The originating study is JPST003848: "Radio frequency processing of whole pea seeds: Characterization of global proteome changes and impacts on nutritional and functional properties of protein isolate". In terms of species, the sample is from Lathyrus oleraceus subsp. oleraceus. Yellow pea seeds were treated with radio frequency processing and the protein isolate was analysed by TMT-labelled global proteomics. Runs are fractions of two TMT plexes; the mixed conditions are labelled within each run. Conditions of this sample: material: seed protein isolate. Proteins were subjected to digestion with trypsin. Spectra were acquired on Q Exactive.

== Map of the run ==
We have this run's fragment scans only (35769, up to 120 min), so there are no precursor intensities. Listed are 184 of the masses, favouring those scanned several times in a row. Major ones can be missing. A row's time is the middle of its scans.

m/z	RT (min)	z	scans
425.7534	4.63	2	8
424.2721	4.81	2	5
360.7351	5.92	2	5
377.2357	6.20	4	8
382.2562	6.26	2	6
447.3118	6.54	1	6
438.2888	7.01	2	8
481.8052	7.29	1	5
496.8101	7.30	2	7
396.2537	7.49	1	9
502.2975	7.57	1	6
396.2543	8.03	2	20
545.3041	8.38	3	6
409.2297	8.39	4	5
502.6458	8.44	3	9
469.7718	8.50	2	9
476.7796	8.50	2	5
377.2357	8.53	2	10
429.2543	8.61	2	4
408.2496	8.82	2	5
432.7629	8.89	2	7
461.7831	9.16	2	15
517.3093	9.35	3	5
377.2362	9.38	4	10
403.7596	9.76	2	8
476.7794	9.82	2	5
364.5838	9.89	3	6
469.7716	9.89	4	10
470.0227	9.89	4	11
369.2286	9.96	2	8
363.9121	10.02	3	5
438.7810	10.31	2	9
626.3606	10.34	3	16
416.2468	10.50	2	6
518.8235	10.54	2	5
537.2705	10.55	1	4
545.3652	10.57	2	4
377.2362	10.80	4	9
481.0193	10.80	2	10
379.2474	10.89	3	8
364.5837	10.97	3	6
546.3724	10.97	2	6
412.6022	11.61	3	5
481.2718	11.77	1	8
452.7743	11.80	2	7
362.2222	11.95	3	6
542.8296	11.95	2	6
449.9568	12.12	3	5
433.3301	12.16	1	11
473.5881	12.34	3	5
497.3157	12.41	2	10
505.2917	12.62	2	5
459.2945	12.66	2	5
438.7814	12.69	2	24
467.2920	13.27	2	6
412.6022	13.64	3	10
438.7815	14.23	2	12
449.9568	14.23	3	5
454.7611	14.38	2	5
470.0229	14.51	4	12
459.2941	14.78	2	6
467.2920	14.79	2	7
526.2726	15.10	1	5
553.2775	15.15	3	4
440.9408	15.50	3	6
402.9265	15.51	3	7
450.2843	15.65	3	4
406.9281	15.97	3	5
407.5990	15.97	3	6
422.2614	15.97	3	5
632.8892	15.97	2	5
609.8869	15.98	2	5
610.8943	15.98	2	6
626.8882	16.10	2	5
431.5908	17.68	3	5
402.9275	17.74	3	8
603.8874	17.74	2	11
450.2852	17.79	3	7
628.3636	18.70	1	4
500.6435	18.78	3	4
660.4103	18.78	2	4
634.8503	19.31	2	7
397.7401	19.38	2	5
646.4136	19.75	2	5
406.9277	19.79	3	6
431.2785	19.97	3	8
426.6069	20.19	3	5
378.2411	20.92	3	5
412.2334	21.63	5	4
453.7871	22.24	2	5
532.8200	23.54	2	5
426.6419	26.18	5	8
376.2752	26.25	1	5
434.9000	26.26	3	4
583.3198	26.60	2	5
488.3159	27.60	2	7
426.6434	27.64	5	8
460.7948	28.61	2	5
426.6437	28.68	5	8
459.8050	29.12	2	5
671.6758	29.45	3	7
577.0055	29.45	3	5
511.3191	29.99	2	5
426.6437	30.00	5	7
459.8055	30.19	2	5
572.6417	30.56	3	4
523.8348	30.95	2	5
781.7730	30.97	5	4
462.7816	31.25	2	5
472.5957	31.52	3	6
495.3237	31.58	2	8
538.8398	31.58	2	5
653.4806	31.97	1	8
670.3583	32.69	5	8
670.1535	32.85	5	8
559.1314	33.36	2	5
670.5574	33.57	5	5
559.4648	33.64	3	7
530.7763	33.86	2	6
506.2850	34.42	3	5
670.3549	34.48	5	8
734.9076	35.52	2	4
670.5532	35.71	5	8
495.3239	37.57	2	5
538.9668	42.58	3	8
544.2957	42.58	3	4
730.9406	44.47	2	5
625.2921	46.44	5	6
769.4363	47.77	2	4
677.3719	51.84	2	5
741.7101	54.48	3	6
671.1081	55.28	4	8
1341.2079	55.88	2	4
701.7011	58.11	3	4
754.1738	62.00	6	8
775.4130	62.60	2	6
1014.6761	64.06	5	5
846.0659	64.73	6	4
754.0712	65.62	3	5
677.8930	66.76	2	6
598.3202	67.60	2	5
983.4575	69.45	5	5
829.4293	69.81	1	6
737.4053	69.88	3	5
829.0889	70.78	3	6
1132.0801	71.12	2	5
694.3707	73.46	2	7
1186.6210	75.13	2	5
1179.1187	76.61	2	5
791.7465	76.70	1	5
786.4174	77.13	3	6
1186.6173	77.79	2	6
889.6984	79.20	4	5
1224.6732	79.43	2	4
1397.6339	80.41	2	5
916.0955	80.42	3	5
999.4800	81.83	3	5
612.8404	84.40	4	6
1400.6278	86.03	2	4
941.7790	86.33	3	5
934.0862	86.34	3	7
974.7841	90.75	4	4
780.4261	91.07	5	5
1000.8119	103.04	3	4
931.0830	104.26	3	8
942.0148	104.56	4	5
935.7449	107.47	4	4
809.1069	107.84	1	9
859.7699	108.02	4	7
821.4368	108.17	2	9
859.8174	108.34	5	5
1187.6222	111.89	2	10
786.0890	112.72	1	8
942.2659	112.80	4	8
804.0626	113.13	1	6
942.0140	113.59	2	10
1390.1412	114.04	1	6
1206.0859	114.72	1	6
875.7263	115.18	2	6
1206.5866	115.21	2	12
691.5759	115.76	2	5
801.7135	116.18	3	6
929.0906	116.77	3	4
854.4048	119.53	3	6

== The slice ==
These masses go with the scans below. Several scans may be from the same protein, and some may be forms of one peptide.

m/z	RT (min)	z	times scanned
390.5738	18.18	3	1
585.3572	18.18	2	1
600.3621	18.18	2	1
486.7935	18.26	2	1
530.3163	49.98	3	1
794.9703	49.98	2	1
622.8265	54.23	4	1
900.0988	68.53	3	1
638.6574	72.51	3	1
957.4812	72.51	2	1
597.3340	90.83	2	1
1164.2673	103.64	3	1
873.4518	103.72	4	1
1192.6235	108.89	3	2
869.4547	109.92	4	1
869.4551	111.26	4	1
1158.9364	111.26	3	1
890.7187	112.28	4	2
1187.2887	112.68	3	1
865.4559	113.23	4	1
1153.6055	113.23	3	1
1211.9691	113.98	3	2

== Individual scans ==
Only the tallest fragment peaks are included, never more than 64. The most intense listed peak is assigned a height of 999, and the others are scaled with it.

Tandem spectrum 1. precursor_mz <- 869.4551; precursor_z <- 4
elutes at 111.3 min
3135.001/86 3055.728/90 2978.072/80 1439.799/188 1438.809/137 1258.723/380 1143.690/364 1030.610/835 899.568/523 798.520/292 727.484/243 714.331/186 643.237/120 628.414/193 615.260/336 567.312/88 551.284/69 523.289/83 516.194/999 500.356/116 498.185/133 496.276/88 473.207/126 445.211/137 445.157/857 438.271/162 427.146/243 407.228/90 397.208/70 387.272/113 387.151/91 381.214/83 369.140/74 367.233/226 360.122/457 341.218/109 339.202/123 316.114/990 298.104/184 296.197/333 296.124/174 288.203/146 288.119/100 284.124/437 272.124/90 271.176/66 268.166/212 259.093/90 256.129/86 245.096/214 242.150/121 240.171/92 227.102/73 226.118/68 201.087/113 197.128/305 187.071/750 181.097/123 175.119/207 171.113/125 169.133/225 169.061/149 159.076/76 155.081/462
Peptide call: [Acetyl]-SGEEAVVAAEPVVAAPGIPGEPM[Oxidation]DIMTAVQLVLR, probability 0.98
From: a variant or close relative of 40S ribosomal protein S12 (KIW84_025165, A0A9D4YIF1)
Peak identities:
- b(5), 516.194
- b(3), 316.114
- b(4), 445.157
- y(9), 1030.610
- b(2), 187.071
- y(8), 899.568
- internal PG, 155.081
- internal PM[Oxidation]D, 360.122
- internal PGE, 284.124
- y(11), 1258.723
- y(10), 1143.690
- b(6), 615.260
- internal PVV, 296.197
- internal PV, 197.128
- y(7), 798.520
- b(4)-18, 427.146
- y(6), 727.484
- internal PVVA, 367.233
- internal PV-28, 169.133
- internal PM[Oxidation], 245.096
- internal PGI, 268.166
- y(1), 175.119
- y(5), 628.414
- b(7), 714.331
- b(3)-18, 298.104
- internal PVVAA, 438.271
- b(2)-18, 169.061
- y(2), 288.203
- y(13)-64, 1438.809
- b(5)-18, 498.185
- internal PM[Oxidation]DI, 473.207
- internal AV, 171.113
- internal VAAP, 339.202
- internal QL, 242.150
- internal PGEPM[Oxidation]D, 643.237
- y(4), 500.356
- internal EA, 201.087
- y(3), 387.272
- internal VQL, 341.218
- a(3), 288.119
- internal GEEA, 387.151
- internal EE, 259.093
- internal AAE, 272.124
- a(2), 159.076
- internal EP, 227.102
- internal AEPV, 397.208
- internal PGIPGE, 551.284
- internal APG, 226.118
- y(2)-17, 271.176

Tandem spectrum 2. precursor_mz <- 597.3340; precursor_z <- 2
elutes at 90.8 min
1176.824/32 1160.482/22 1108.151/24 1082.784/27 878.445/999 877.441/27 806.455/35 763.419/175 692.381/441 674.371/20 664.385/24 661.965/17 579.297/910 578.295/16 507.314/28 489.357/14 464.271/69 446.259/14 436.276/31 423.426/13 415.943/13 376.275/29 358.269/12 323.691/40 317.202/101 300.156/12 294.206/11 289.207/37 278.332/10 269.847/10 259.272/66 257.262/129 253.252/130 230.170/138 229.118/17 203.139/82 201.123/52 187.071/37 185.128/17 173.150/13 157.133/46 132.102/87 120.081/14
Peptide call: [TMT6plex]-SFDLADLAL, probability 0.99
From: glycerol kinase (KIW84_077009, A0A9D4VZA4)
Peak identities:
- b(6), 878.445
- b(3), 579.297
- b(4), 692.381
- b(5), 763.419
- cleaved tag, 230.170
- b(1), 317.202
- y(1), 132.102
- y(2), 203.139
- b(2), 464.271
- internal DL-28, 201.123
- internal AD, 187.071
- a(1), 289.207
- a(2), 436.276
- a(4), 664.385
- b(4)-18, 674.371
- internal DL, 229.118
- y(2)-18, 185.128
- b(2)-18, 446.259
- imm(F), 120.081
- internal DLA, 300.156

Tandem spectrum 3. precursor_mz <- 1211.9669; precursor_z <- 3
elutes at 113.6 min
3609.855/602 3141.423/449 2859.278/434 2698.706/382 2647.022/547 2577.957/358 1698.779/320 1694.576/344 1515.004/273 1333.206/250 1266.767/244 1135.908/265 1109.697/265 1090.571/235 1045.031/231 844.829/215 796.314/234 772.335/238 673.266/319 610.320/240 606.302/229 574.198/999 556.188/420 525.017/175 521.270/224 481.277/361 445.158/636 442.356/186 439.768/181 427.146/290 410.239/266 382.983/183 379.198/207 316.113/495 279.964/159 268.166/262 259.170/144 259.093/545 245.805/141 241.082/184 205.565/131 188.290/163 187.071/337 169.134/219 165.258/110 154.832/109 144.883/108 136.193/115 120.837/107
Peptide call: [Acetyl]-SGEEEVVAAVEPVAAAAVIPGEPMDIM[Oxidation]TALQLVLR, probability 0.45; else [Acetyl]-SGEEEVVAAVEPVAAAAVIPGEPM[Oxidation]DIMTALQLVLR, probability 0.15
The fragments leave the site open.
From: 40S ribosomal protein S12 (KIW84_025165, A0A9D4YIF1), if the peptide is right
Peak identities, taking the likeliest candidate:
- b(5), 574.198
- b(4), 445.158
- b(3), 316.113
- b(5)-18, 556.188
- internal PVAAAA, 481.277
- b(2), 187.071
- b(6), 673.266
- b(4)-18, 427.146
- internal PVAAA, 410.239
- y(10)-64, 1109.697
- internal PVA, 268.166
- b(7), 772.335

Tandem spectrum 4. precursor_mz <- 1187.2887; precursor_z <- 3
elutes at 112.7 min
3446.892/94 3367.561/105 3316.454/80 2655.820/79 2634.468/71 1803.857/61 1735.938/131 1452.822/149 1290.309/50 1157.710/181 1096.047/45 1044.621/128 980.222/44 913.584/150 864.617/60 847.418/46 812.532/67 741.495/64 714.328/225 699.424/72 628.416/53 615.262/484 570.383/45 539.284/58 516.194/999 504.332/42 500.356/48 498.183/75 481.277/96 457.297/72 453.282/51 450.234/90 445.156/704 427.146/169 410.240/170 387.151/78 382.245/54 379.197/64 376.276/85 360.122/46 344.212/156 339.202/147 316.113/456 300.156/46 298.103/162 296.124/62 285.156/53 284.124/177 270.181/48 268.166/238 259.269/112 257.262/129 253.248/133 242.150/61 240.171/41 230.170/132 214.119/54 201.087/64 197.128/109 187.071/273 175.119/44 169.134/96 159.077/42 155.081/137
Peptide call: [Acetyl]-SGEEAVVVAEPVAAAAPGIPGEPM[Oxidation]DIMTALQLVLR, probability 0.90
From: a variant or close relative of 40S ribosomal protein S12 (KIW84_025165, A0A9D4YIF1)
Peak identities:
- b(5), 516.194
- b(4), 445.156
- b(6), 615.262
- b(3), 316.113
- b(2), 187.071
- internal PVA, 268.166
- b(7), 714.328
- y(10), 1157.710
- internal PGE, 284.124
- internal PVAAA, 410.240
- b(4)-18, 427.146
- b(3)-18, 298.103
- y(8), 913.584
- y(13)-64, 1452.822
- internal PVAA, 339.202
- internal PG, 155.081
- y(16)-64, 1735.938
- y(9), 1044.621
- internal PV, 197.128
- internal PVAAAA, 481.277
- internal PV-28, 169.134
- internal GEEA, 387.151
- b(5)-18, 498.183
- y(8)(2+), 457.297
- y(7), 812.532
- y(6), 741.495
- internal EA, 201.087
- internal LQ, 242.150
- internal AAA, 214.119
- internal AAAA, 285.156
- y(5), 628.416
- y(4), 500.356
- internal AVV, 270.181
- internal EAV, 300.156
- internal PM[Oxidation]D, 360.122
- y(1), 175.119
- a(2), 159.077

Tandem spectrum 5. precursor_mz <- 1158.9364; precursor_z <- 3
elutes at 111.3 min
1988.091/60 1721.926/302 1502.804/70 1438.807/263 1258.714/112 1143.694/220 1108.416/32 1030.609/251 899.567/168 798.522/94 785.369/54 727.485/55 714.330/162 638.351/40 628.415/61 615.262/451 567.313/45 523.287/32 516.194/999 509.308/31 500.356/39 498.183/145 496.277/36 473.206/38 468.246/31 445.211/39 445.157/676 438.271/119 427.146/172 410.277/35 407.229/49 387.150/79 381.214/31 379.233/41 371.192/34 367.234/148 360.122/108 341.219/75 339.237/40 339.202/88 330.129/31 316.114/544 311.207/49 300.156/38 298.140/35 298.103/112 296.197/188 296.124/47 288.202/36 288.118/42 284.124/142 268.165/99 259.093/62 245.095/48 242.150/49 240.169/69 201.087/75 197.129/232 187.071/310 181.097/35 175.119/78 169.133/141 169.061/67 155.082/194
The same neutral mass as scan 1, in a different charge state and at about the same time. The peaks in common include that scan's y(4), y(5), y(6), y(7), y(8), y(9), y(10) and y(11).
Peptide call: [Acetyl]-SGEEAVVAAEPVVAAPGIPGEPM[Oxidation]DIMTAVQLVLR, probability 0.98
From: a variant or close relative of 40S ribosomal protein S12 (KIW84_025165, A0A9D4YIF1)
Peak identities:
- b(5), 516.194
- b(4), 445.157
- b(3), 316.114
- b(6), 615.262
- b(2), 187.071
- y(16)-64, 1721.926
- y(13)-64, 1438.807
- y(9), 1030.609
- internal PV, 197.129
- y(10), 1143.694
- internal PG, 155.082
- internal PVV, 296.197
- b(4)-18, 427.146
- y(8), 899.567
- b(7), 714.330
- internal PVVA, 367.234
- b(5)-18, 498.183
- internal PGE, 284.124
- internal PV-28, 169.133
- internal PVVAA, 438.271
- b(3)-18, 298.103
- y(11), 1258.714
- internal PM[Oxidation]D, 360.122
- internal PGI, 268.165
- y(7), 798.522
- internal VAAP, 339.202
- internal GEEA, 387.150
- y(1), 175.119
- internal EA, 201.087
- internal VQL, 341.219
- y(13), 1502.804
- b(2)-18, 169.061
- internal EE, 259.093
- y(5), 628.415
- y(6), 727.485
- b(8), 785.369
- internal QL, 242.150
- internal PM[Oxidation], 245.095
- a(3), 288.118
- y(4), 500.356
- internal PM[Oxidation]DI, 473.206
- internal EAV, 300.156
- y(2), 288.202
- internal AEP, 298.140
- internal VAAE, 371.192
- internal EEA, 330.129

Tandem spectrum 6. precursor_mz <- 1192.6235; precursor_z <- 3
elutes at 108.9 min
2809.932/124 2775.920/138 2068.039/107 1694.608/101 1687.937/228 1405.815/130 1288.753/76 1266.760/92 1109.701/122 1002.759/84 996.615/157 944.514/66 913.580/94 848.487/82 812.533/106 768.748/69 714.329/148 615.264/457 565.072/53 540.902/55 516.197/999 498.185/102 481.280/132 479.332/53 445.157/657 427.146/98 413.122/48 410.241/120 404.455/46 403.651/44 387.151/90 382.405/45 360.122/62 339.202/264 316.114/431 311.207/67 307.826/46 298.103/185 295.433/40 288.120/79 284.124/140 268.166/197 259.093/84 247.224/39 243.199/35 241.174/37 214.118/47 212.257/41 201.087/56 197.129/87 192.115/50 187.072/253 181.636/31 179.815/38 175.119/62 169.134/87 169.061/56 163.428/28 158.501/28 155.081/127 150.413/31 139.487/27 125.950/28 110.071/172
Against scan 4, this peptide measures about 16.00 Da heavier. Shared peaks include scan 4's b(3), b(4), b(5), b(6), b(7), y(1), y(7) and y(8).
Peptide call: [Acetyl]-SGEEAVVVAEPVAAAAPGIPGEPM[Oxidation]DIM[Oxidation]TALQLVLR, probability 0.90
From: a variant or close relative of 40S ribosomal protein S12 (KIW84_025165, A0A9D4YIF1)
Peak identities:
- b(5), 516.197
- b(4), 445.157
- b(6), 615.264
- b(3), 316.114
- internal PVAA, 339.202
- b(2), 187.072
- internal PVA, 268.166
- b(3)-18, 298.103
- y(9)-64, 996.615
- b(7), 714.329
- internal PGE, 284.124
- internal PVAAAA, 481.280
- internal PG, 155.081
- y(10)-64, 1109.701
- internal PVAAA, 410.241
- y(7), 812.533
- b(5)-18, 498.185
- b(4)-18, 427.146
- y(8), 913.580
- internal GEEA, 387.151
- internal PV, 197.129
- internal PV-28, 169.134
- internal EE, 259.093
- a(3), 288.120
- internal PM[Oxidation]D, 360.122
- y(1), 175.119
- internal EA, 201.087
- b(2)-18, 169.061
- internal AAA, 214.118

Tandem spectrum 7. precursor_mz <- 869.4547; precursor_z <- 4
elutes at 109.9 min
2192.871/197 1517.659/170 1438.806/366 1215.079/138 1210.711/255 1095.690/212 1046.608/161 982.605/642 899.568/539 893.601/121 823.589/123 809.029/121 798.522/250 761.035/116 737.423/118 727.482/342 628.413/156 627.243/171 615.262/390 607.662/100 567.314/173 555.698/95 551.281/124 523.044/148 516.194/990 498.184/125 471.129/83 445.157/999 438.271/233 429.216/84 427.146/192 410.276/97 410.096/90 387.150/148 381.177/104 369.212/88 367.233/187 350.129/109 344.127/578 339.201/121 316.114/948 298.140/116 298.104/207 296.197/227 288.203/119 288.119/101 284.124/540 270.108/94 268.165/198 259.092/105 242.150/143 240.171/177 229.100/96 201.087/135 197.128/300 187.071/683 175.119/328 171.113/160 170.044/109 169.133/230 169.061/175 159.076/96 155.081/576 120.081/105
The same precursor as scan 1. A modification may sit on another residue here, which would move the fragments between the two sites. Shared peaks include that scan's b(5), b(6), y(1), y(2), y(5), y(6), y(7) and y(8).
Peptide call: [Acetyl]-SGEEAVVAAEPVVAAPGIPGEPMDIM[Oxidation]TAVQLVLR, probability 0.85
From: a variant or close relative of 40S ribosomal protein S12 (KIW84_025165, A0A9D4YIF1)
Peak identities:
- b(4), 445.157
- b(5), 516.194
- b(3), 316.114
- b(2), 187.071
- y(9)-64, 982.605
- internal PMD, 344.127
- internal PG, 155.081
- internal PGE, 284.124
- y(8), 899.568
- b(6), 615.262
- y(13)-64, 1438.806
- y(6), 727.482
- y(1), 175.119
- internal PV, 197.128
- y(11)-64, 1210.711
- y(7), 798.522
- internal PVVAA, 438.271
- internal PV-28, 169.133
- internal PVV, 296.197
- y(10)-64, 1095.690
- b(3)-18, 298.104
- internal PGI, 268.165
- b(4)-18, 427.146
- internal PVVA, 367.233
- b(2)-18, 169.061
- internal PGEPMD, 627.243
- y(9), 1046.608
- internal AV, 171.113
- y(5), 628.413
- internal GEEA, 387.150
- internal QL, 242.150
- internal EA, 201.087
- b(5)-18, 498.184
- internal PGIPGE, 551.281
- internal VAAP, 339.201
- y(2), 288.203
- internal AEP, 298.140
- internal EE, 259.092
- internal PGEP, 381.177
- a(3), 288.119
- internal PM, 229.100
- a(2), 159.076

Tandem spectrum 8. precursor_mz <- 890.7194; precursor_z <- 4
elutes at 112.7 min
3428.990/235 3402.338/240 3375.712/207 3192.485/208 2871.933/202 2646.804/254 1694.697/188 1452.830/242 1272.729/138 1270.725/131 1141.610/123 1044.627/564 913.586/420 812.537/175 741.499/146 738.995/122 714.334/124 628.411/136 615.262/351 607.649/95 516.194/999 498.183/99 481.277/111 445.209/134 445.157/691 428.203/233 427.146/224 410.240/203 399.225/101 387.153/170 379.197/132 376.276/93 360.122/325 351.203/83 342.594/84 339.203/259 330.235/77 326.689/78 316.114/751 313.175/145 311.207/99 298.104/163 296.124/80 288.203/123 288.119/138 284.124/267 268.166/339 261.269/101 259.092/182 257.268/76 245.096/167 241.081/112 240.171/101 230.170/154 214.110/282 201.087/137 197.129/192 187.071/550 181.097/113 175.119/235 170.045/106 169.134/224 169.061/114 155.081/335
The same neutral mass as scan 4, in a different charge state and at about the same time. The peaks in common include scan 4's b(6), b(7), y(1), y(5), y(6), y(7), y(8) and y(9).
Peptide call: [Acetyl]-SGEEAVVVAEPVAAAAPGIPGEPM[Oxidation]DIMTALQLVLR, probability 0.90
From: a variant or close relative of 40S ribosomal protein S12 (KIW84_025165, A0A9D4YIF1)
Peak identities:
- b(5), 516.194
- b(3), 316.114
- b(4), 445.157
- y(9), 1044.627
- b(2), 187.071
- y(8), 913.586
- b(6), 615.262
- internal PVA, 268.166
- internal PG, 155.081
- internal PM[Oxidation]D, 360.122
- internal PGE, 284.124
- internal PVAA, 339.203
- y(13)-64, 1452.830
- y(1), 175.119
- internal PV-28, 169.134
- b(4)-18, 427.146
- internal PVAAA, 410.240
- internal PV, 197.129
- internal EE, 259.092
- y(7), 812.537
- internal GEEA, 387.153
- internal PM[Oxidation], 245.096
- b(3)-18, 298.104
- y(6), 741.499
- y(11), 1272.729
- a(3), 288.119
- internal EA, 201.087
- y(5), 628.411
- b(7), 714.334
- y(2), 288.203
- b(2)-18, 169.061
- internal EE-18, 241.081
- internal PVAAAA, 481.277
- internal EAVV, 399.225
- b(5)-18, 498.183

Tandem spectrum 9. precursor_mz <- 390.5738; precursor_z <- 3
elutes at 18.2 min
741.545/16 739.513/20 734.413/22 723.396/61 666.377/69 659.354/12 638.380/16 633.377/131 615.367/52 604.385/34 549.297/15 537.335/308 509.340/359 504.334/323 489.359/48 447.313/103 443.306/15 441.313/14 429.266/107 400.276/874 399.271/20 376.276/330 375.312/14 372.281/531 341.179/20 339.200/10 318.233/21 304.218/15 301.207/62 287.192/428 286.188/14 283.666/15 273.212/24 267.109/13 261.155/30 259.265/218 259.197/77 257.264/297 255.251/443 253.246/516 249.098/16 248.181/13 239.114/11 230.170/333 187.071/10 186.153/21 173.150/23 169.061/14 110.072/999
Peptide call: [TMT6plex]-GLHEGAK[TMT6plex], probability 0.99
From: 40S ribosomal protein S12 (KIW84_025165, A0A9D4YIF1)
Peak identities:
- imm(H), 110.072
- b(2), 400.276
- a(2), 372.281
- b(1), 287.192
- a(3), 509.340
- cleaved tag, 230.170
- y(1), 376.276
- y(3), 504.334
- b(3), 537.335
- y(4), 633.377
- y(2), 447.313
- a(1), 259.197
- b(4), 666.377
- b(5), 723.396
- y(4)-18, 615.367
- a(4), 638.380
- internal HE-18, 249.098
- internal EG-18, 169.061
- internal HE, 267.109
- internal HE-28, 239.114
- internal EG, 187.071

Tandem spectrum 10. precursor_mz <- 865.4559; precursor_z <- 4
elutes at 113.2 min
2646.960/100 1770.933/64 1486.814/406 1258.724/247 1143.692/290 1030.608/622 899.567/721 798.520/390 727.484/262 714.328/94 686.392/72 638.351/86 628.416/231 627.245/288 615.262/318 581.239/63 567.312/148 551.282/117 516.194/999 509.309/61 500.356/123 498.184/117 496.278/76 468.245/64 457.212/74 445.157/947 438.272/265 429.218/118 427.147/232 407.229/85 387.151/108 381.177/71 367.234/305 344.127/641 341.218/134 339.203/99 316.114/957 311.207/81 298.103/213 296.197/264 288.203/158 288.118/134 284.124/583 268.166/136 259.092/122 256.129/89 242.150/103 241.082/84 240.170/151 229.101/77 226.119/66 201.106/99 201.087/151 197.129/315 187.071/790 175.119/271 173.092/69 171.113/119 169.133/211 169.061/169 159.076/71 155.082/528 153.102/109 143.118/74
Relative to scan 5, the neutral mass is about 15.99 Da lighter. The peaks in common include that scan's y(4), y(5), y(6), y(7), y(8), y(9), y(10) and y(11). Moved by the same mass: scan 5's y(13) to 1486.814.
Peptide call: [Acetyl]-SGEEAVVAAEPVVAAPGIPGEPMDIMTAVQLVLR, probability 0.99
From: a variant or close relative of 40S ribosomal protein S12 (KIW84_025165, A0A9D4YIF1)
Peak identities:
- b(5), 516.194
- b(3), 316.114
- b(4), 445.157
- b(2), 187.071
- y(8), 899.567
- internal PMD, 344.127
- y(9), 1030.608
- internal PGE, 284.124
- internal PG, 155.082
- y(13), 1486.814
- y(7), 798.520
- b(6), 615.262
- internal PV, 197.129
- internal PVVA, 367.234
- y(10), 1143.692
- internal PGEPMD, 627.245
- y(1), 175.119
- internal PVVAA, 438.272
- internal PVV, 296.197
- y(6), 727.484
- y(11), 1258.724
- b(4)-18, 427.147
- y(5), 628.416
- b(3)-18, 298.103
- internal PV-28, 169.133
- b(2)-18, 169.061
- y(2), 288.203
- internal EA, 201.087
- internal PGI, 268.166
- a(3), 288.118
- internal VQL, 341.218
- y(4), 500.356
- internal EE, 259.092
- internal AV, 171.113
- internal PGIPGE, 551.282
- b(5)-18, 498.184
- internal GEEA, 387.151
- internal QL, 242.150
- internal VAAP, 339.203
- internal PM-28, 201.106
- b(7), 714.328
- internal EE-18, 241.082
- internal PM, 229.101
- internal AV-28, 143.118
- internal PMDI, 457.212
- internal PGEP, 381.177
- a(2), 159.076
- internal TA, 173.092
- internal APG, 226.119

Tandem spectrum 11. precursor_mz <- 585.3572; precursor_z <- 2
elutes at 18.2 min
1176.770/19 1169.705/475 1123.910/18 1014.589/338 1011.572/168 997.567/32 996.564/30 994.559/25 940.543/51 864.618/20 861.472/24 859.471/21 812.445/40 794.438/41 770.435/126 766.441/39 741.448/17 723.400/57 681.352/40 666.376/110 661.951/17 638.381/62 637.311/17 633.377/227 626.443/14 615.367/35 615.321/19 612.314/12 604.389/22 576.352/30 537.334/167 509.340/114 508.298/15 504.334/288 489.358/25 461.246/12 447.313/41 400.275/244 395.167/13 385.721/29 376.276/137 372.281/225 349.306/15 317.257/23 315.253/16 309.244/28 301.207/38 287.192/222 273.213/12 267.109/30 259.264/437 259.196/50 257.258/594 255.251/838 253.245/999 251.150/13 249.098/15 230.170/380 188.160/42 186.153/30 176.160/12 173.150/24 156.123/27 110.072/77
The same neutral mass as scan 9, in a different charge state and at about the same time. Recurring here: scan 9's b(2), b(3), b(4), b(5), y(1), y(2), y(3) and y(4).
Peptide call: [TMT6plex]-GLHEGAK[TMT6plex], probability 0.99
From: 40S ribosomal protein S12 (KIW84_025165, A0A9D4YIF1)
Peak identities:
- precursor, 1169.705
- cleaved tag, 230.170
- y(3), 504.334
- b(2), 400.275
- y(4), 633.377
- a(2), 372.281
- b(1), 287.192
- b(3), 537.334
- y(1), 376.276
- y(5), 770.435
- a(3), 509.340
- b(4), 666.376
- imm(H), 110.072
- a(4), 638.381
- b(5), 723.400
- a(1), 259.196
- b(6), 794.438
- y(2), 447.313
- a(6), 766.441
- y(4)-18, 615.367
- precursor-18(2+), 576.352
- y(5)(2+), 385.721
- internal HEGA, 395.167

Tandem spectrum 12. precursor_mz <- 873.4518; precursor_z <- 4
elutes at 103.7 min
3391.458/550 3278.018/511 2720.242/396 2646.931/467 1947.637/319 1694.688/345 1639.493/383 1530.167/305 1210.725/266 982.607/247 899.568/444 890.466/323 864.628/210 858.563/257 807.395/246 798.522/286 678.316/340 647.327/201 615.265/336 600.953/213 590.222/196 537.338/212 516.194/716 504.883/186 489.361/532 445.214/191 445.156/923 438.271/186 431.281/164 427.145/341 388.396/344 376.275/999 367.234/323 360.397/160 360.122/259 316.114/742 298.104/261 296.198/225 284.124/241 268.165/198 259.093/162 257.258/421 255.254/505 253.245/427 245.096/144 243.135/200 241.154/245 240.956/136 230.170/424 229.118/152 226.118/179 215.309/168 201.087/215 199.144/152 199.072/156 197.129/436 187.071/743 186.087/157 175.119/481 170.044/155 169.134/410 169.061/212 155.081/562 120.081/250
Compared with scan 1, the neutral mass is about 15.99 Da heavier. Recurring here: that scan's b(2), b(3), b(4), b(5), b(6), y(1), y(7) and y(8).
Peptide call: [Acetyl]-SGEEAVVAAEPVVAAPGIPGEPM[Oxidation]DIM[Oxidation]TAVQLVLR, probability 0.60
From: a variant or close relative of 40S ribosomal protein S12 (KIW84_025165, A0A9D4YIF1), if the peptide is right
Peak identities:
- b(4), 445.156
- b(2), 187.071
- b(3), 316.114
- b(5), 516.194
- y(1), 175.119
- y(8), 899.568
- b(4)-18, 427.145
- b(6), 615.265
- internal PVVA, 367.234
- y(7), 798.522
- b(3)-18, 298.104
- internal PM[Oxidation]D, 360.122
- y(9)-64, 982.607
- internal PGE, 284.124
- internal PVV, 296.198
- b(2)-18, 169.061
- internal PGI, 268.165
- internal PVVAA, 438.271
- internal APG, 226.118

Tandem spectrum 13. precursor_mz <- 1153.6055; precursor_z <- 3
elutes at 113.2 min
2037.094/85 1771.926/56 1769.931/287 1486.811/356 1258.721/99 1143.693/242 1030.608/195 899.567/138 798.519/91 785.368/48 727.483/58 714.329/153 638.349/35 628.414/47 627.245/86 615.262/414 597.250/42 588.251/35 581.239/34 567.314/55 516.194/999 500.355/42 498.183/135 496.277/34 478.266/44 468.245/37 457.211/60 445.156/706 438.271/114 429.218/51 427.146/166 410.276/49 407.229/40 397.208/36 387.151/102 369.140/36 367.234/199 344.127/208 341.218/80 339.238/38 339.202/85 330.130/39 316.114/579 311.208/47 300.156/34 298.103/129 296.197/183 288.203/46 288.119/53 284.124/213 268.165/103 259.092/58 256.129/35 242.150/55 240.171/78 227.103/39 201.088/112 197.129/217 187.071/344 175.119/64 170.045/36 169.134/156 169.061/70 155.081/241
Same neutral mass as scan 10, in a different charge state and at about the same time. Shared peaks include scan 10's y(5), y(6), y(7), y(8), y(9), y(10), y(11) and y(13).
Peptide call: [Acetyl]-SGEEAVVAAEPVVAAPGIPGEPMDIMTAVQLVLR, probability 0.99
From: a variant or close relative of 40S ribosomal protein S12 (KIW84_025165, A0A9D4YIF1)
Peak identities:
- b(5), 516.194
- b(4), 445.156
- b(3), 316.114
- b(6), 615.262
- y(13), 1486.811
- b(2), 187.071
- y(16), 1769.931
- y(10), 1143.693
- internal PG, 155.081
- internal PV, 197.129
- internal PGE, 284.124
- internal PMD, 344.127
- internal PVVA, 367.234
- y(9), 1030.608
- internal PVV, 296.197
- b(4)-18, 427.146
- internal PV-28, 169.134
- b(7), 714.329
- y(8), 899.567
- b(5)-18, 498.183
- b(3)-18, 298.103
- internal PVVAA, 438.271
- internal EA, 201.088
- internal PGI, 268.165
- internal GEEA, 387.151
- y(11), 1258.721
- y(7), 798.519
- internal PGEPMD, 627.245
- y(19), 2037.094
- internal VAAP, 339.202
- internal VQL, 341.218
- b(2)-18, 169.061
- y(1), 175.119
- internal PMDI, 457.211
- y(6), 727.483
- internal EE, 259.092
- internal QL, 242.150
- a(3), 288.119
- b(8), 785.368
- y(5), 628.414
- y(2), 288.203
- y(4), 500.355
- b(6)-18, 597.250
- internal EP, 227.103
- internal EEA, 330.130
- internal AEPV, 397.208
- internal PMDIM, 588.251
- internal EAV, 300.156

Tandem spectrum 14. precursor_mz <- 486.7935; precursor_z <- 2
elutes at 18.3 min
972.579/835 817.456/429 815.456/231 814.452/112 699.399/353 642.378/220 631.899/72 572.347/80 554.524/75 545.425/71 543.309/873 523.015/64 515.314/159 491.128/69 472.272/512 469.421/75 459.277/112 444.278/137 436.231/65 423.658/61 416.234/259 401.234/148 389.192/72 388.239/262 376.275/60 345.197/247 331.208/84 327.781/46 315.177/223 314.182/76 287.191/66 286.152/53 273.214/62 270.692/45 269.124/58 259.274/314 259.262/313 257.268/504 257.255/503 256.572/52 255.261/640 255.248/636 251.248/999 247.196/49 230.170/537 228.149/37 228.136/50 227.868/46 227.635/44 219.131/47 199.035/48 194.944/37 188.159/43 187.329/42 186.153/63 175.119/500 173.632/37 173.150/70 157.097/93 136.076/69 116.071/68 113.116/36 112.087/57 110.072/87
Peptide call: [TMT6plex]-GNAAVGVR, probability 0.99
From: Proteasome subunit alpha type (KIW84_043071, A0A9D5AU69)
Peak identities:
- b(4), 543.309
- precursor, 972.579
- cleaved tag, 230.170
- b(3), 472.272
- y(1), 175.119
- b(6), 699.399
- b(5), 642.378
- a(4), 515.314
- b(2), 401.234
- a(3), 444.278
- y(3), 331.208
- y(6), 572.347
- y(3)-17, 314.182
- b(1), 287.191
- imm(R-17), 112.087
- internal AVG, 228.136

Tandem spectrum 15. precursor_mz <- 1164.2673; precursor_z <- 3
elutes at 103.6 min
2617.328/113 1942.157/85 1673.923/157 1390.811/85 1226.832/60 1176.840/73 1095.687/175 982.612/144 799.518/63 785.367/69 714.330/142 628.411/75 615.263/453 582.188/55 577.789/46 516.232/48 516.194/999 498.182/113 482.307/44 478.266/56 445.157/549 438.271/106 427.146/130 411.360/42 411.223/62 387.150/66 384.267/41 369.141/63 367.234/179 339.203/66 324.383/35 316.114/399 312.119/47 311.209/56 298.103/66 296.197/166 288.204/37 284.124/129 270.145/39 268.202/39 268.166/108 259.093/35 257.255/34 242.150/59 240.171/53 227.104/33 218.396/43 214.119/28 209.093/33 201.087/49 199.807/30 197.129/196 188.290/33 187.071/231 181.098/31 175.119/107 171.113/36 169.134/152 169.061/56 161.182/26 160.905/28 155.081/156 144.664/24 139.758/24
Compared with scan 1, the neutral mass is about 15.99 Da heavier. The peaks in common include that scan's b(3), b(4), b(5), b(6), b(7), y(1), y(2) and y(5).
Peptide call: [Acetyl]-SGEEAVVAAEPVVAAPGIPGEPM[Oxidation]DIM[Oxidation]TAVQLVLR, probability 0.90
From: a variant or close relative of 40S ribosomal protein S12 (KIW84_025165, A0A9D4YIF1)
Peak identities:
- b(5), 516.194
- b(4), 445.157
- b(6), 615.263
- b(3), 316.114
- b(2), 187.071
- internal PV, 197.129
- internal PVVA, 367.234
- y(10)-64, 1095.687
- internal PVV, 296.197
- internal PG, 155.081
- internal PV-28, 169.134
- b(7), 714.330
- b(4)-18, 427.146
- internal PGE, 284.124
- b(5)-18, 498.182
- internal PGI, 268.166
- y(1), 175.119
- internal PVVAA, 438.271
- y(5), 628.411
- b(8), 785.367
- internal VAAP, 339.203
- internal GEEA, 387.150
- b(3)-18, 298.103
- internal QL, 242.150
- b(2)-18, 169.061
- internal EA, 201.087
- y(2), 288.204
- internal AV, 171.113
- internal EE, 259.093
- internal EP-18, 209.093
- internal EP, 227.104

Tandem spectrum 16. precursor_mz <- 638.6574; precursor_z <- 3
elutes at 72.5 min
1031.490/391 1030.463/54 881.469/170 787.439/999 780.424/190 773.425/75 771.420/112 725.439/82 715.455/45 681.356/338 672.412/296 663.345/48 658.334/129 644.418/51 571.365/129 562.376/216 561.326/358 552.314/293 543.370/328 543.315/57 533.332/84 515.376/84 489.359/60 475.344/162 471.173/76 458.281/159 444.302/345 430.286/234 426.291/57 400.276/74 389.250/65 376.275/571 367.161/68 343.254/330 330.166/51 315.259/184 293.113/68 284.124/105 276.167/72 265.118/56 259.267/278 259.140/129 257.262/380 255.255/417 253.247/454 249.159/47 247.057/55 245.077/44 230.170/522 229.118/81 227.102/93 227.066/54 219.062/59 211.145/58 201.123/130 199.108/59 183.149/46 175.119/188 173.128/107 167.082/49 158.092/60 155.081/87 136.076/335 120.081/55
Peptide call: [+229.1629]-LTVEDPC[+45.9877]TVEYITR, probability 0.90
From: Proteasome subunit alpha type (KIW84_043071, A0A9D5AU69)
Peak identities:
- b(5), 787.439
- cleaved tag, 230.170
- b(2), 444.302
- y(5), 681.356
- imm(Y), 136.076
- b(1), 343.254
- b(3), 543.370
- b(4), 672.412
- y(4), 552.314
- y(6), 780.424
- y(1), 175.119
- a(1), 315.259
- y(7), 881.469
- internal TV, 201.123
- y(2)-17, 259.140
- internal TV-28, 173.128
- a(3), 515.376
- internal VE, 229.118
- y(2), 276.167
- internal EY, 293.113
- y(3), 389.250
- y(1)-17, 158.092
- internal PC[+45.9877]-28, 219.062
- b(2)-18, 426.291
- internal EY-28, 265.118
- internal PC[+45.9877], 247.057
- internal ED-18, 227.066
- y(8), 1030.463
- internal TVE, 330.166
- a(4), 644.418
- y(5)-18, 663.345
- internal ED, 245.077

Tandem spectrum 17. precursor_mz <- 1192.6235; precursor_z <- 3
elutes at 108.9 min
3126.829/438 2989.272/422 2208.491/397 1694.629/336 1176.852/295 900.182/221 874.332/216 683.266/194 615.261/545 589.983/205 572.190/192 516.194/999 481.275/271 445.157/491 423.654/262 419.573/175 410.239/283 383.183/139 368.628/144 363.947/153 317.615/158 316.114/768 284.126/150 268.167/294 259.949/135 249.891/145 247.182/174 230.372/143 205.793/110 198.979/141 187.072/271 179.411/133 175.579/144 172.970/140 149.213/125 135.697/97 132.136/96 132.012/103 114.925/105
Same precursor as scan 6 and at about the same time. Shared peaks include scan 6's b(2), b(3), b(4), b(5) and b(6).
Peptide call: [Acetyl]-SGEEAVVVAEPVAAAAPGIPGEPM[Oxidation]DIM[Oxidation]TALQLVLR, probability 0.60
From: a variant or close relative of 40S ribosomal protein S12 (KIW84_025165, A0A9D4YIF1), if the peptide is right
Peak identities:
- b(5), 516.194
- b(3), 316.114
- b(6), 615.261
- b(4), 445.157
- internal PVA, 268.167
- internal PVAAA, 410.239
- internal PVAAAA, 481.275
- b(2), 187.072
- internal PGE, 284.126

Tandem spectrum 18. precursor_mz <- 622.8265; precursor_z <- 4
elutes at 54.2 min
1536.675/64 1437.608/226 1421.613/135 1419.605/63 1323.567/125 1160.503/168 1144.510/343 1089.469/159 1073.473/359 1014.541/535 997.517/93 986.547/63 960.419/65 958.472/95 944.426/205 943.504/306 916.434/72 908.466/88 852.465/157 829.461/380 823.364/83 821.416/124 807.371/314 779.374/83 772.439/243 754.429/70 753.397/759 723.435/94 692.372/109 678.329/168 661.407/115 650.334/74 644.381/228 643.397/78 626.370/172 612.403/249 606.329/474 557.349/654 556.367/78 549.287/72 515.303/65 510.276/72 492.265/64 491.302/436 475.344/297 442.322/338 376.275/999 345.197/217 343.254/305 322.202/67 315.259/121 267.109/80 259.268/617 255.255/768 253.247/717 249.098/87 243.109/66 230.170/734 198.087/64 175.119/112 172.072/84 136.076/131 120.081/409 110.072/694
Peptide call: [TMT6plex]-DFGEEH[Oxidation]EAYNVVLQHVK[TMT6plex], probability 0.65
From: 40S ribosomal protein S12 (KIW84_025165, A0A9D4YIF1), if the peptide is right
Peak identities:
- y(1), 376.275
- cleaved tag, 230.170
- imm(H), 110.072
- imm(F), 120.081
- b(5), 807.371
- y(2), 475.344
- y(3), 612.403
- b(10), 1437.608
- b(1), 345.197
- b(4), 678.329
- b(8), 1160.503
- b(7), 1089.469
- imm(Y), 136.076
- b(9), 1323.567
- y(4)-17, 723.435
- a(5), 779.374
- a(4), 650.334
- b(3), 549.287
- b(6), 960.419
- b(11), 1536.675
- b(2), 492.265
- b(10)-18, 1419.605

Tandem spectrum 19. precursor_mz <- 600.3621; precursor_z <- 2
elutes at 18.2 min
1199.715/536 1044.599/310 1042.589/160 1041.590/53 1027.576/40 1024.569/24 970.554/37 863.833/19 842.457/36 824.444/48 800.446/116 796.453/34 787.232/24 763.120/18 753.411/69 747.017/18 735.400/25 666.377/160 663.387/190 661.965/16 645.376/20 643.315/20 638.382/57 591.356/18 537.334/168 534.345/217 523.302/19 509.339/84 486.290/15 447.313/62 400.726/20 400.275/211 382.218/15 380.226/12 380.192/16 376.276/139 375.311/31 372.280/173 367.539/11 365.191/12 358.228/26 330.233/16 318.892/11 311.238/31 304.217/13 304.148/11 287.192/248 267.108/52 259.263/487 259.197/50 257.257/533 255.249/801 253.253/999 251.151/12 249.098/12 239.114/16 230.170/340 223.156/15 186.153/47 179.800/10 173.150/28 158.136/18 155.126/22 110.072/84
Peptide call: [TMT6plex]-GLHESAK[TMT6plex], probability 0.99
From: a variant or close relative of 40S ribosomal protein S12 (KIW84_025165, A0A9D4YIF1)
Peak identities:
- precursor, 1199.715
- cleaved tag, 230.170
- b(1), 287.192
- y(3), 534.345
- b(2), 400.275
- y(4), 663.387
- a(2), 372.280
- b(3), 537.334
- b(4), 666.377
- y(1), 376.276
- y(5), 800.446
- a(3), 509.339
- imm(H), 110.072
- b(5), 753.411
- y(2), 447.313
- a(4), 638.382
- a(1), 259.197
- b(6), 824.444
- a(6), 796.453
- b(5)-18, 735.400
- y(4)-18, 645.376
- y(5)(2+), 400.726
- precursor-18(2+), 591.356
- internal LHE, 380.192

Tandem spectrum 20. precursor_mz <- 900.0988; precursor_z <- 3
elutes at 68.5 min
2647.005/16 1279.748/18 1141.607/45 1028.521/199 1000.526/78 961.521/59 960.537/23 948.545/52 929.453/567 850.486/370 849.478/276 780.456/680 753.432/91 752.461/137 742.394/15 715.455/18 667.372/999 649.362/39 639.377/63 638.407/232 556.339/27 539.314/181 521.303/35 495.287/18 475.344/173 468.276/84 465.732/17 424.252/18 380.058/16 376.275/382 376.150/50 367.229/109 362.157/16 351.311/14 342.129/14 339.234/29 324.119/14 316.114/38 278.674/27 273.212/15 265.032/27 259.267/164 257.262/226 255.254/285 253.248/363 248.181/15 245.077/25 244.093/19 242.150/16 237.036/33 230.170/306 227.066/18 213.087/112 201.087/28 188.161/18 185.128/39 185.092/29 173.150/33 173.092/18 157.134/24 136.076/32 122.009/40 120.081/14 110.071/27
Peptide call: [+229.1629]-HTAQLC[+45.9877]VLAEDC[+45.9877]DQPDYVK[+229.1629], probability 0.90
From: 40S ribosomal protein S12 (KIW84_025165, A0A9D4YIF1)
Peak identities:
- b(4), 667.372
- b(5), 780.456
- b(6), 929.453
- y(1), 376.275
- y(5), 850.486
- cleaved tag, 230.170
- y(3), 638.407
- b(7), 1028.521
- b(3), 539.314
- y(2), 475.344
- a(5), 752.461
- internal PD, 213.087
- b(1), 367.229
- y(4), 753.432
- b(2), 468.276
- a(7), 1000.526
- a(4), 639.377
- y(6)-17, 961.521
- internal PDY, 376.150
- b(8), 1141.607
- b(4)-18, 649.362
- internal LA, 185.128
- internal AED, 316.114
- b(3)-18, 521.303
- internal DC[+45.9877]-28, 237.036
- imm(Y), 136.076
- internal PD-28, 185.092
- a(1), 339.234
- internal AE, 201.087
- internal DC[+45.9877], 265.032
- imm(H), 110.071
- internal ED, 245.077
- internal LA-28, 157.134
- y(6)-18, 960.537
- internal DQ, 244.093
- internal ED-18, 227.066
- internal TA, 173.092
- internal DC[+45.9877]D, 380.058
- internal LC[+45.9877]V, 362.157
- internal QL, 242.150

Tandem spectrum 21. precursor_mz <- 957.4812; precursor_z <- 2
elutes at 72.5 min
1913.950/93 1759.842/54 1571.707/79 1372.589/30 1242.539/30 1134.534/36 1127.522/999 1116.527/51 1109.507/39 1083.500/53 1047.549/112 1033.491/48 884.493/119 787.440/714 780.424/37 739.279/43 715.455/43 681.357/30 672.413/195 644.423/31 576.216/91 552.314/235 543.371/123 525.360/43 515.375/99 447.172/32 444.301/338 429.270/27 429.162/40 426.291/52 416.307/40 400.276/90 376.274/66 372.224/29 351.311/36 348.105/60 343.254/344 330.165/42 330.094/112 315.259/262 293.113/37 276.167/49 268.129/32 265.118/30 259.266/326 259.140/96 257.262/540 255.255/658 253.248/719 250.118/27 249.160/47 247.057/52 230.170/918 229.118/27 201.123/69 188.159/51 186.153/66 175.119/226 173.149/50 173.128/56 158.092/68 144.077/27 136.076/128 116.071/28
The same neutral mass as scan 16, at another charge and at about the same time. Recurring here: that scan's b(3), b(4), b(5), y(1), y(2), y(4), y(5) and y(6).
Peptide call: [+229.1629]-LTVEDPC[+45.9877]TVEYITR, probability 0.90
From: Proteasome subunit alpha type (KIW84_043071, A0A9D5AU69)
Peak identities:
- y(9), 1127.522
- cleaved tag, 230.170
- b(5), 787.440
- b(1), 343.254
- b(2), 444.301
- a(1), 315.259
- y(4), 552.314
- y(1), 175.119
- b(4), 672.413
- imm(Y), 136.076
- b(3), 543.371
- b(6), 884.493
- internal PC[+45.9877]T-18, 330.094
- a(3), 515.375
- y(2)-17, 259.140
- precursor, 1913.950
- internal PC[+45.9877]TVE, 576.216
- y(13), 1571.707
- internal TV, 201.123
- y(1)-17, 158.092
- internal PC[+45.9877]T, 348.105
- internal TV-28, 173.128
- internal PC[+45.9877], 247.057
- b(2)-18, 426.291
- b(8)-18, 1116.527
- y(2), 276.167
- b(7), 1033.491
- b(3)-18, 525.360
- internal PC[+45.9877]TVEY, 739.279
- internal TVE, 330.165
- a(2), 416.307
- y(9)-18, 1109.507
- internal EY, 293.113
- y(6), 780.424
- b(8), 1134.534
- internal PC[+45.9877]TV, 447.172
- a(4), 644.423
- y(5), 681.357
- internal EY-28, 265.118
- y(10), 1242.539
- y(3)-17, 372.224
- internal VE, 229.118

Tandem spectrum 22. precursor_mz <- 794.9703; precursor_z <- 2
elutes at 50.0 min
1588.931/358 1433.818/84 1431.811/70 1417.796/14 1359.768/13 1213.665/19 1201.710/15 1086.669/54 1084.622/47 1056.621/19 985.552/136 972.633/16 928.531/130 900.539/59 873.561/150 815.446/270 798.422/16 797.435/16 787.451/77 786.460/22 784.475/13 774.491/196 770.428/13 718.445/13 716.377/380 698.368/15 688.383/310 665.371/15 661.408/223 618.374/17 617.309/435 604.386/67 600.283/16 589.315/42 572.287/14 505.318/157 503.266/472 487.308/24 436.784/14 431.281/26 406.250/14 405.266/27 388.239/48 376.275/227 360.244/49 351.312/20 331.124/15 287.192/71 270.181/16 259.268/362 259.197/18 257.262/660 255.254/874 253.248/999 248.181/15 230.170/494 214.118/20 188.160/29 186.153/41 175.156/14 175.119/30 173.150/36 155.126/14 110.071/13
Peptide call: [TMT6plex]-GTDNVVLGVEK[TMT6plex], probability 0.99
From: Proteasome subunit alpha type (KIW84_043071, A0A9D5AU69)
Peak identities:
- cleaved tag, 230.170
- b(3), 503.266
- b(4), 617.309
- b(5), 716.377
- precursor, 1588.931
- a(5), 688.383
- b(6), 815.446
- y(1), 376.275
- y(4), 661.408
- y(5), 774.491
- y(2), 505.318
- y(6), 873.561
- b(8), 985.552
- b(7), 928.531
- a(6), 787.451
- b(1), 287.192
- y(3), 604.386
- a(7), 900.539
- y(8), 1086.669
- a(2), 360.244
- b(2), 388.239
- b(9), 1084.622
- a(4), 589.315
- y(2)-18, 487.308
- precursor-17(2+), 786.460
- internal NV, 214.118
- a(9), 1056.621
- b(10), 1213.665
- a(1), 259.197
- b(6)-18, 797.435
- b(4)-17, 600.283
- b(6)-17, 798.422
- y(7), 972.633
- internal VLG, 270.181
- b(5)-18, 698.368
- internal TDN, 331.124

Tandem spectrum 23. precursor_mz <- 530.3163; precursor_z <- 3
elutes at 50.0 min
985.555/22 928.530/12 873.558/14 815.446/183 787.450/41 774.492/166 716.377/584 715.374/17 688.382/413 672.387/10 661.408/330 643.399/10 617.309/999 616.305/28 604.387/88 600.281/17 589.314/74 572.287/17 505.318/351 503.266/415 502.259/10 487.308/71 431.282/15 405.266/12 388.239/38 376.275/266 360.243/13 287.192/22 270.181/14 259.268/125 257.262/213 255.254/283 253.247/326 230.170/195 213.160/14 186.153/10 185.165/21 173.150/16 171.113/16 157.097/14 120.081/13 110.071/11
Same neutral mass as scan 22, in a different charge state and at about the same time. The peaks in common include scan 22's b(7), b(8), y(1), y(2), y(3), y(4), y(5) and y(6).
Peptide call: [TMT6plex]-GTDNVVLGVEK[TMT6plex], probability 0.99
From: Proteasome subunit alpha type (KIW84_043071, A0A9D5AU69)
Peak identities:
- b(4), 617.309
- b(5), 716.377
- b(3), 503.266
- a(5), 688.382
- y(2), 505.318
- y(4), 661.408
- y(1), 376.275
- cleaved tag, 230.170
- b(6), 815.446
- y(5), 774.492
- y(3), 604.387
- a(4), 589.314
- y(2)-18, 487.308
- a(6), 787.450
- b(2), 388.239
- b(1), 287.192
- b(8), 985.555
- internal VL-28, 185.165
- b(4)-17, 600.281
- internal LG, 171.113
- internal GV, 157.097
- y(6), 873.558
- internal VLG, 270.181
- internal VL, 213.160
- a(2), 360.243
- b(7), 928.530
- y(4)-18, 643.399

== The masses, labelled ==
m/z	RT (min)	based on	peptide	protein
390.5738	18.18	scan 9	[TMT6plex]-GLHEGAK[TMT6plex]	40S ribosomal protein S12 (A0A9D4YIF1)
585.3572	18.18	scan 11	[TMT6plex]-GLHEGAK[TMT6plex]	40S ribosomal protein S12 (A0A9D4YIF1)
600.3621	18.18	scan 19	[TMT6plex]-GLHESAK[TMT6plex]	a variant or close relative of 40S ribosomal protein S12 (A0A9D4YIF1)
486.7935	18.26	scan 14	[TMT6plex]-GNAAVGVR	Proteasome subunit alpha type (A0A9D5AU69)
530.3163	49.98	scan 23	[TMT6plex]-GTDNVVLGVEK[TMT6plex]	Proteasome subunit alpha type (A0A9D5AU69)
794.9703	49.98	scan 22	[TMT6plex]-GTDNVVLGVEK[TMT6plex]	Proteasome subunit alpha type (A0A9D5AU69)
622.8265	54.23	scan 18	[TMT6plex]-DFGEEH[Oxidation]EAYNVVLQHVK[TMT6plex] (uncertain)	40S ribosomal protein S12 (A0A9D4YIF1), if the peptide is right
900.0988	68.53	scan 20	[+229.1629]-HTAQLC[+45.9877]VLAEDC[+45.9877]DQPDYVK[+229.1629]	40S ribosomal protein S12 (A0A9D4YIF1)
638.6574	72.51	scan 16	[+229.1629]-LTVEDPC[+45.9877]TVEYITR	Proteasome subunit alpha type (A0A9D5AU69)
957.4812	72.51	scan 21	[+229.1629]-LTVEDPC[+45.9877]TVEYITR	Proteasome subunit alpha type (A0A9D5AU69)
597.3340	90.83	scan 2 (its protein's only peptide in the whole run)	[TMT6plex]-SFDLADLAL	glycerol kinase (A0A9D4VZA4) (rests on one peptide)
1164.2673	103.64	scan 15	[Acetyl]-SGEEAVVAAEPVVAAPGIPGEPM[Oxidation]DIM[Oxidation]TAVQLVLR	a variant or close relative of 40S ribosomal protein S12 (A0A9D4YIF1)
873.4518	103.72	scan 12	[Acetyl]-SGEEAVVAAEPVVAAPGIPGEPM[Oxidation]DIM[Oxidation]TAVQLVLR (uncertain)	a variant or close relative of 40S ribosomal protein S12 (A0A9D4YIF1), if the peptide is right
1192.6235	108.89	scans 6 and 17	[Acetyl]-SGEEAVVVAEPVAAAAPGIPGEPM[Oxidation]DIM[Oxidation]TALQLVLR	a variant or close relative of 40S ribosomal protein S12 (A0A9D4YIF1)
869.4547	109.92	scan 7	[Acetyl]-SGEEAVVAAEPVVAAPGIPGEPMDIM[Oxidation]TAVQLVLR	a variant or close relative of 40S ribosomal protein S12 (A0A9D4YIF1)
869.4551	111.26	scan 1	[Acetyl]-SGEEAVVAAEPVVAAPGIPGEPM[Oxidation]DIMTAVQLVLR	a variant or close relative of 40S ribosomal protein S12 (A0A9D4YIF1)
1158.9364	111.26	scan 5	[Acetyl]-SGEEAVVAAEPVVAAPGIPGEPM[Oxidation]DIMTAVQLVLR	a variant or close relative of 40S ribosomal protein S12 (A0A9D4YIF1)
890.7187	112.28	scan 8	[Acetyl]-SGEEAVVVAEPVAAAAPGIPGEPM[Oxidation]DIMTALQLVLR	a variant or close relative of 40S ribosomal protein S12 (A0A9D4YIF1)
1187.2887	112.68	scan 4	[Acetyl]-SGEEAVVVAEPVAAAAPGIPGEPM[Oxidation]DIMTALQLVLR	a variant or close relative of 40S ribosomal protein S12 (A0A9D4YIF1)
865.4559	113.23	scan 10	[Acetyl]-SGEEAVVAAEPVVAAPGIPGEPMDIMTAVQLVLR	a variant or close relative of 40S ribosomal protein S12 (A0A9D4YIF1)
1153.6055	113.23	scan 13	[Acetyl]-SGEEAVVAAEPVVAAPGIPGEPMDIMTAVQLVLR	a variant or close relative of 40S ribosomal protein S12 (A0A9D4YIF1)
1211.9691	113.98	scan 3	[Acetyl]-SGEEEVVAAVEPVAAAAVIPGEPMDIM[Oxidation]TALQLVLR (only a guess)	40S ribosomal protein S12 (A0A9D4YIF1), if the peptide is right

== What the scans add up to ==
- Scans 1, 4, 5, 6, 7, 8, 9, 10, 11, 13, 15, 19 and 20: 5 peptides of 40S ribosomal protein S12 (KIW84_025165, A0A9D4YIF1) or of its close relatives. Scans 3, 12, 17 and 18 may belong here too.
- Scans 14, 16, 21, 22 and 23: 3 peptides of Proteasome subunit alpha type (KIW84_043071, A0A9D5AU69). These scans cover residues 30-48 and 97-110 of its 249 residues.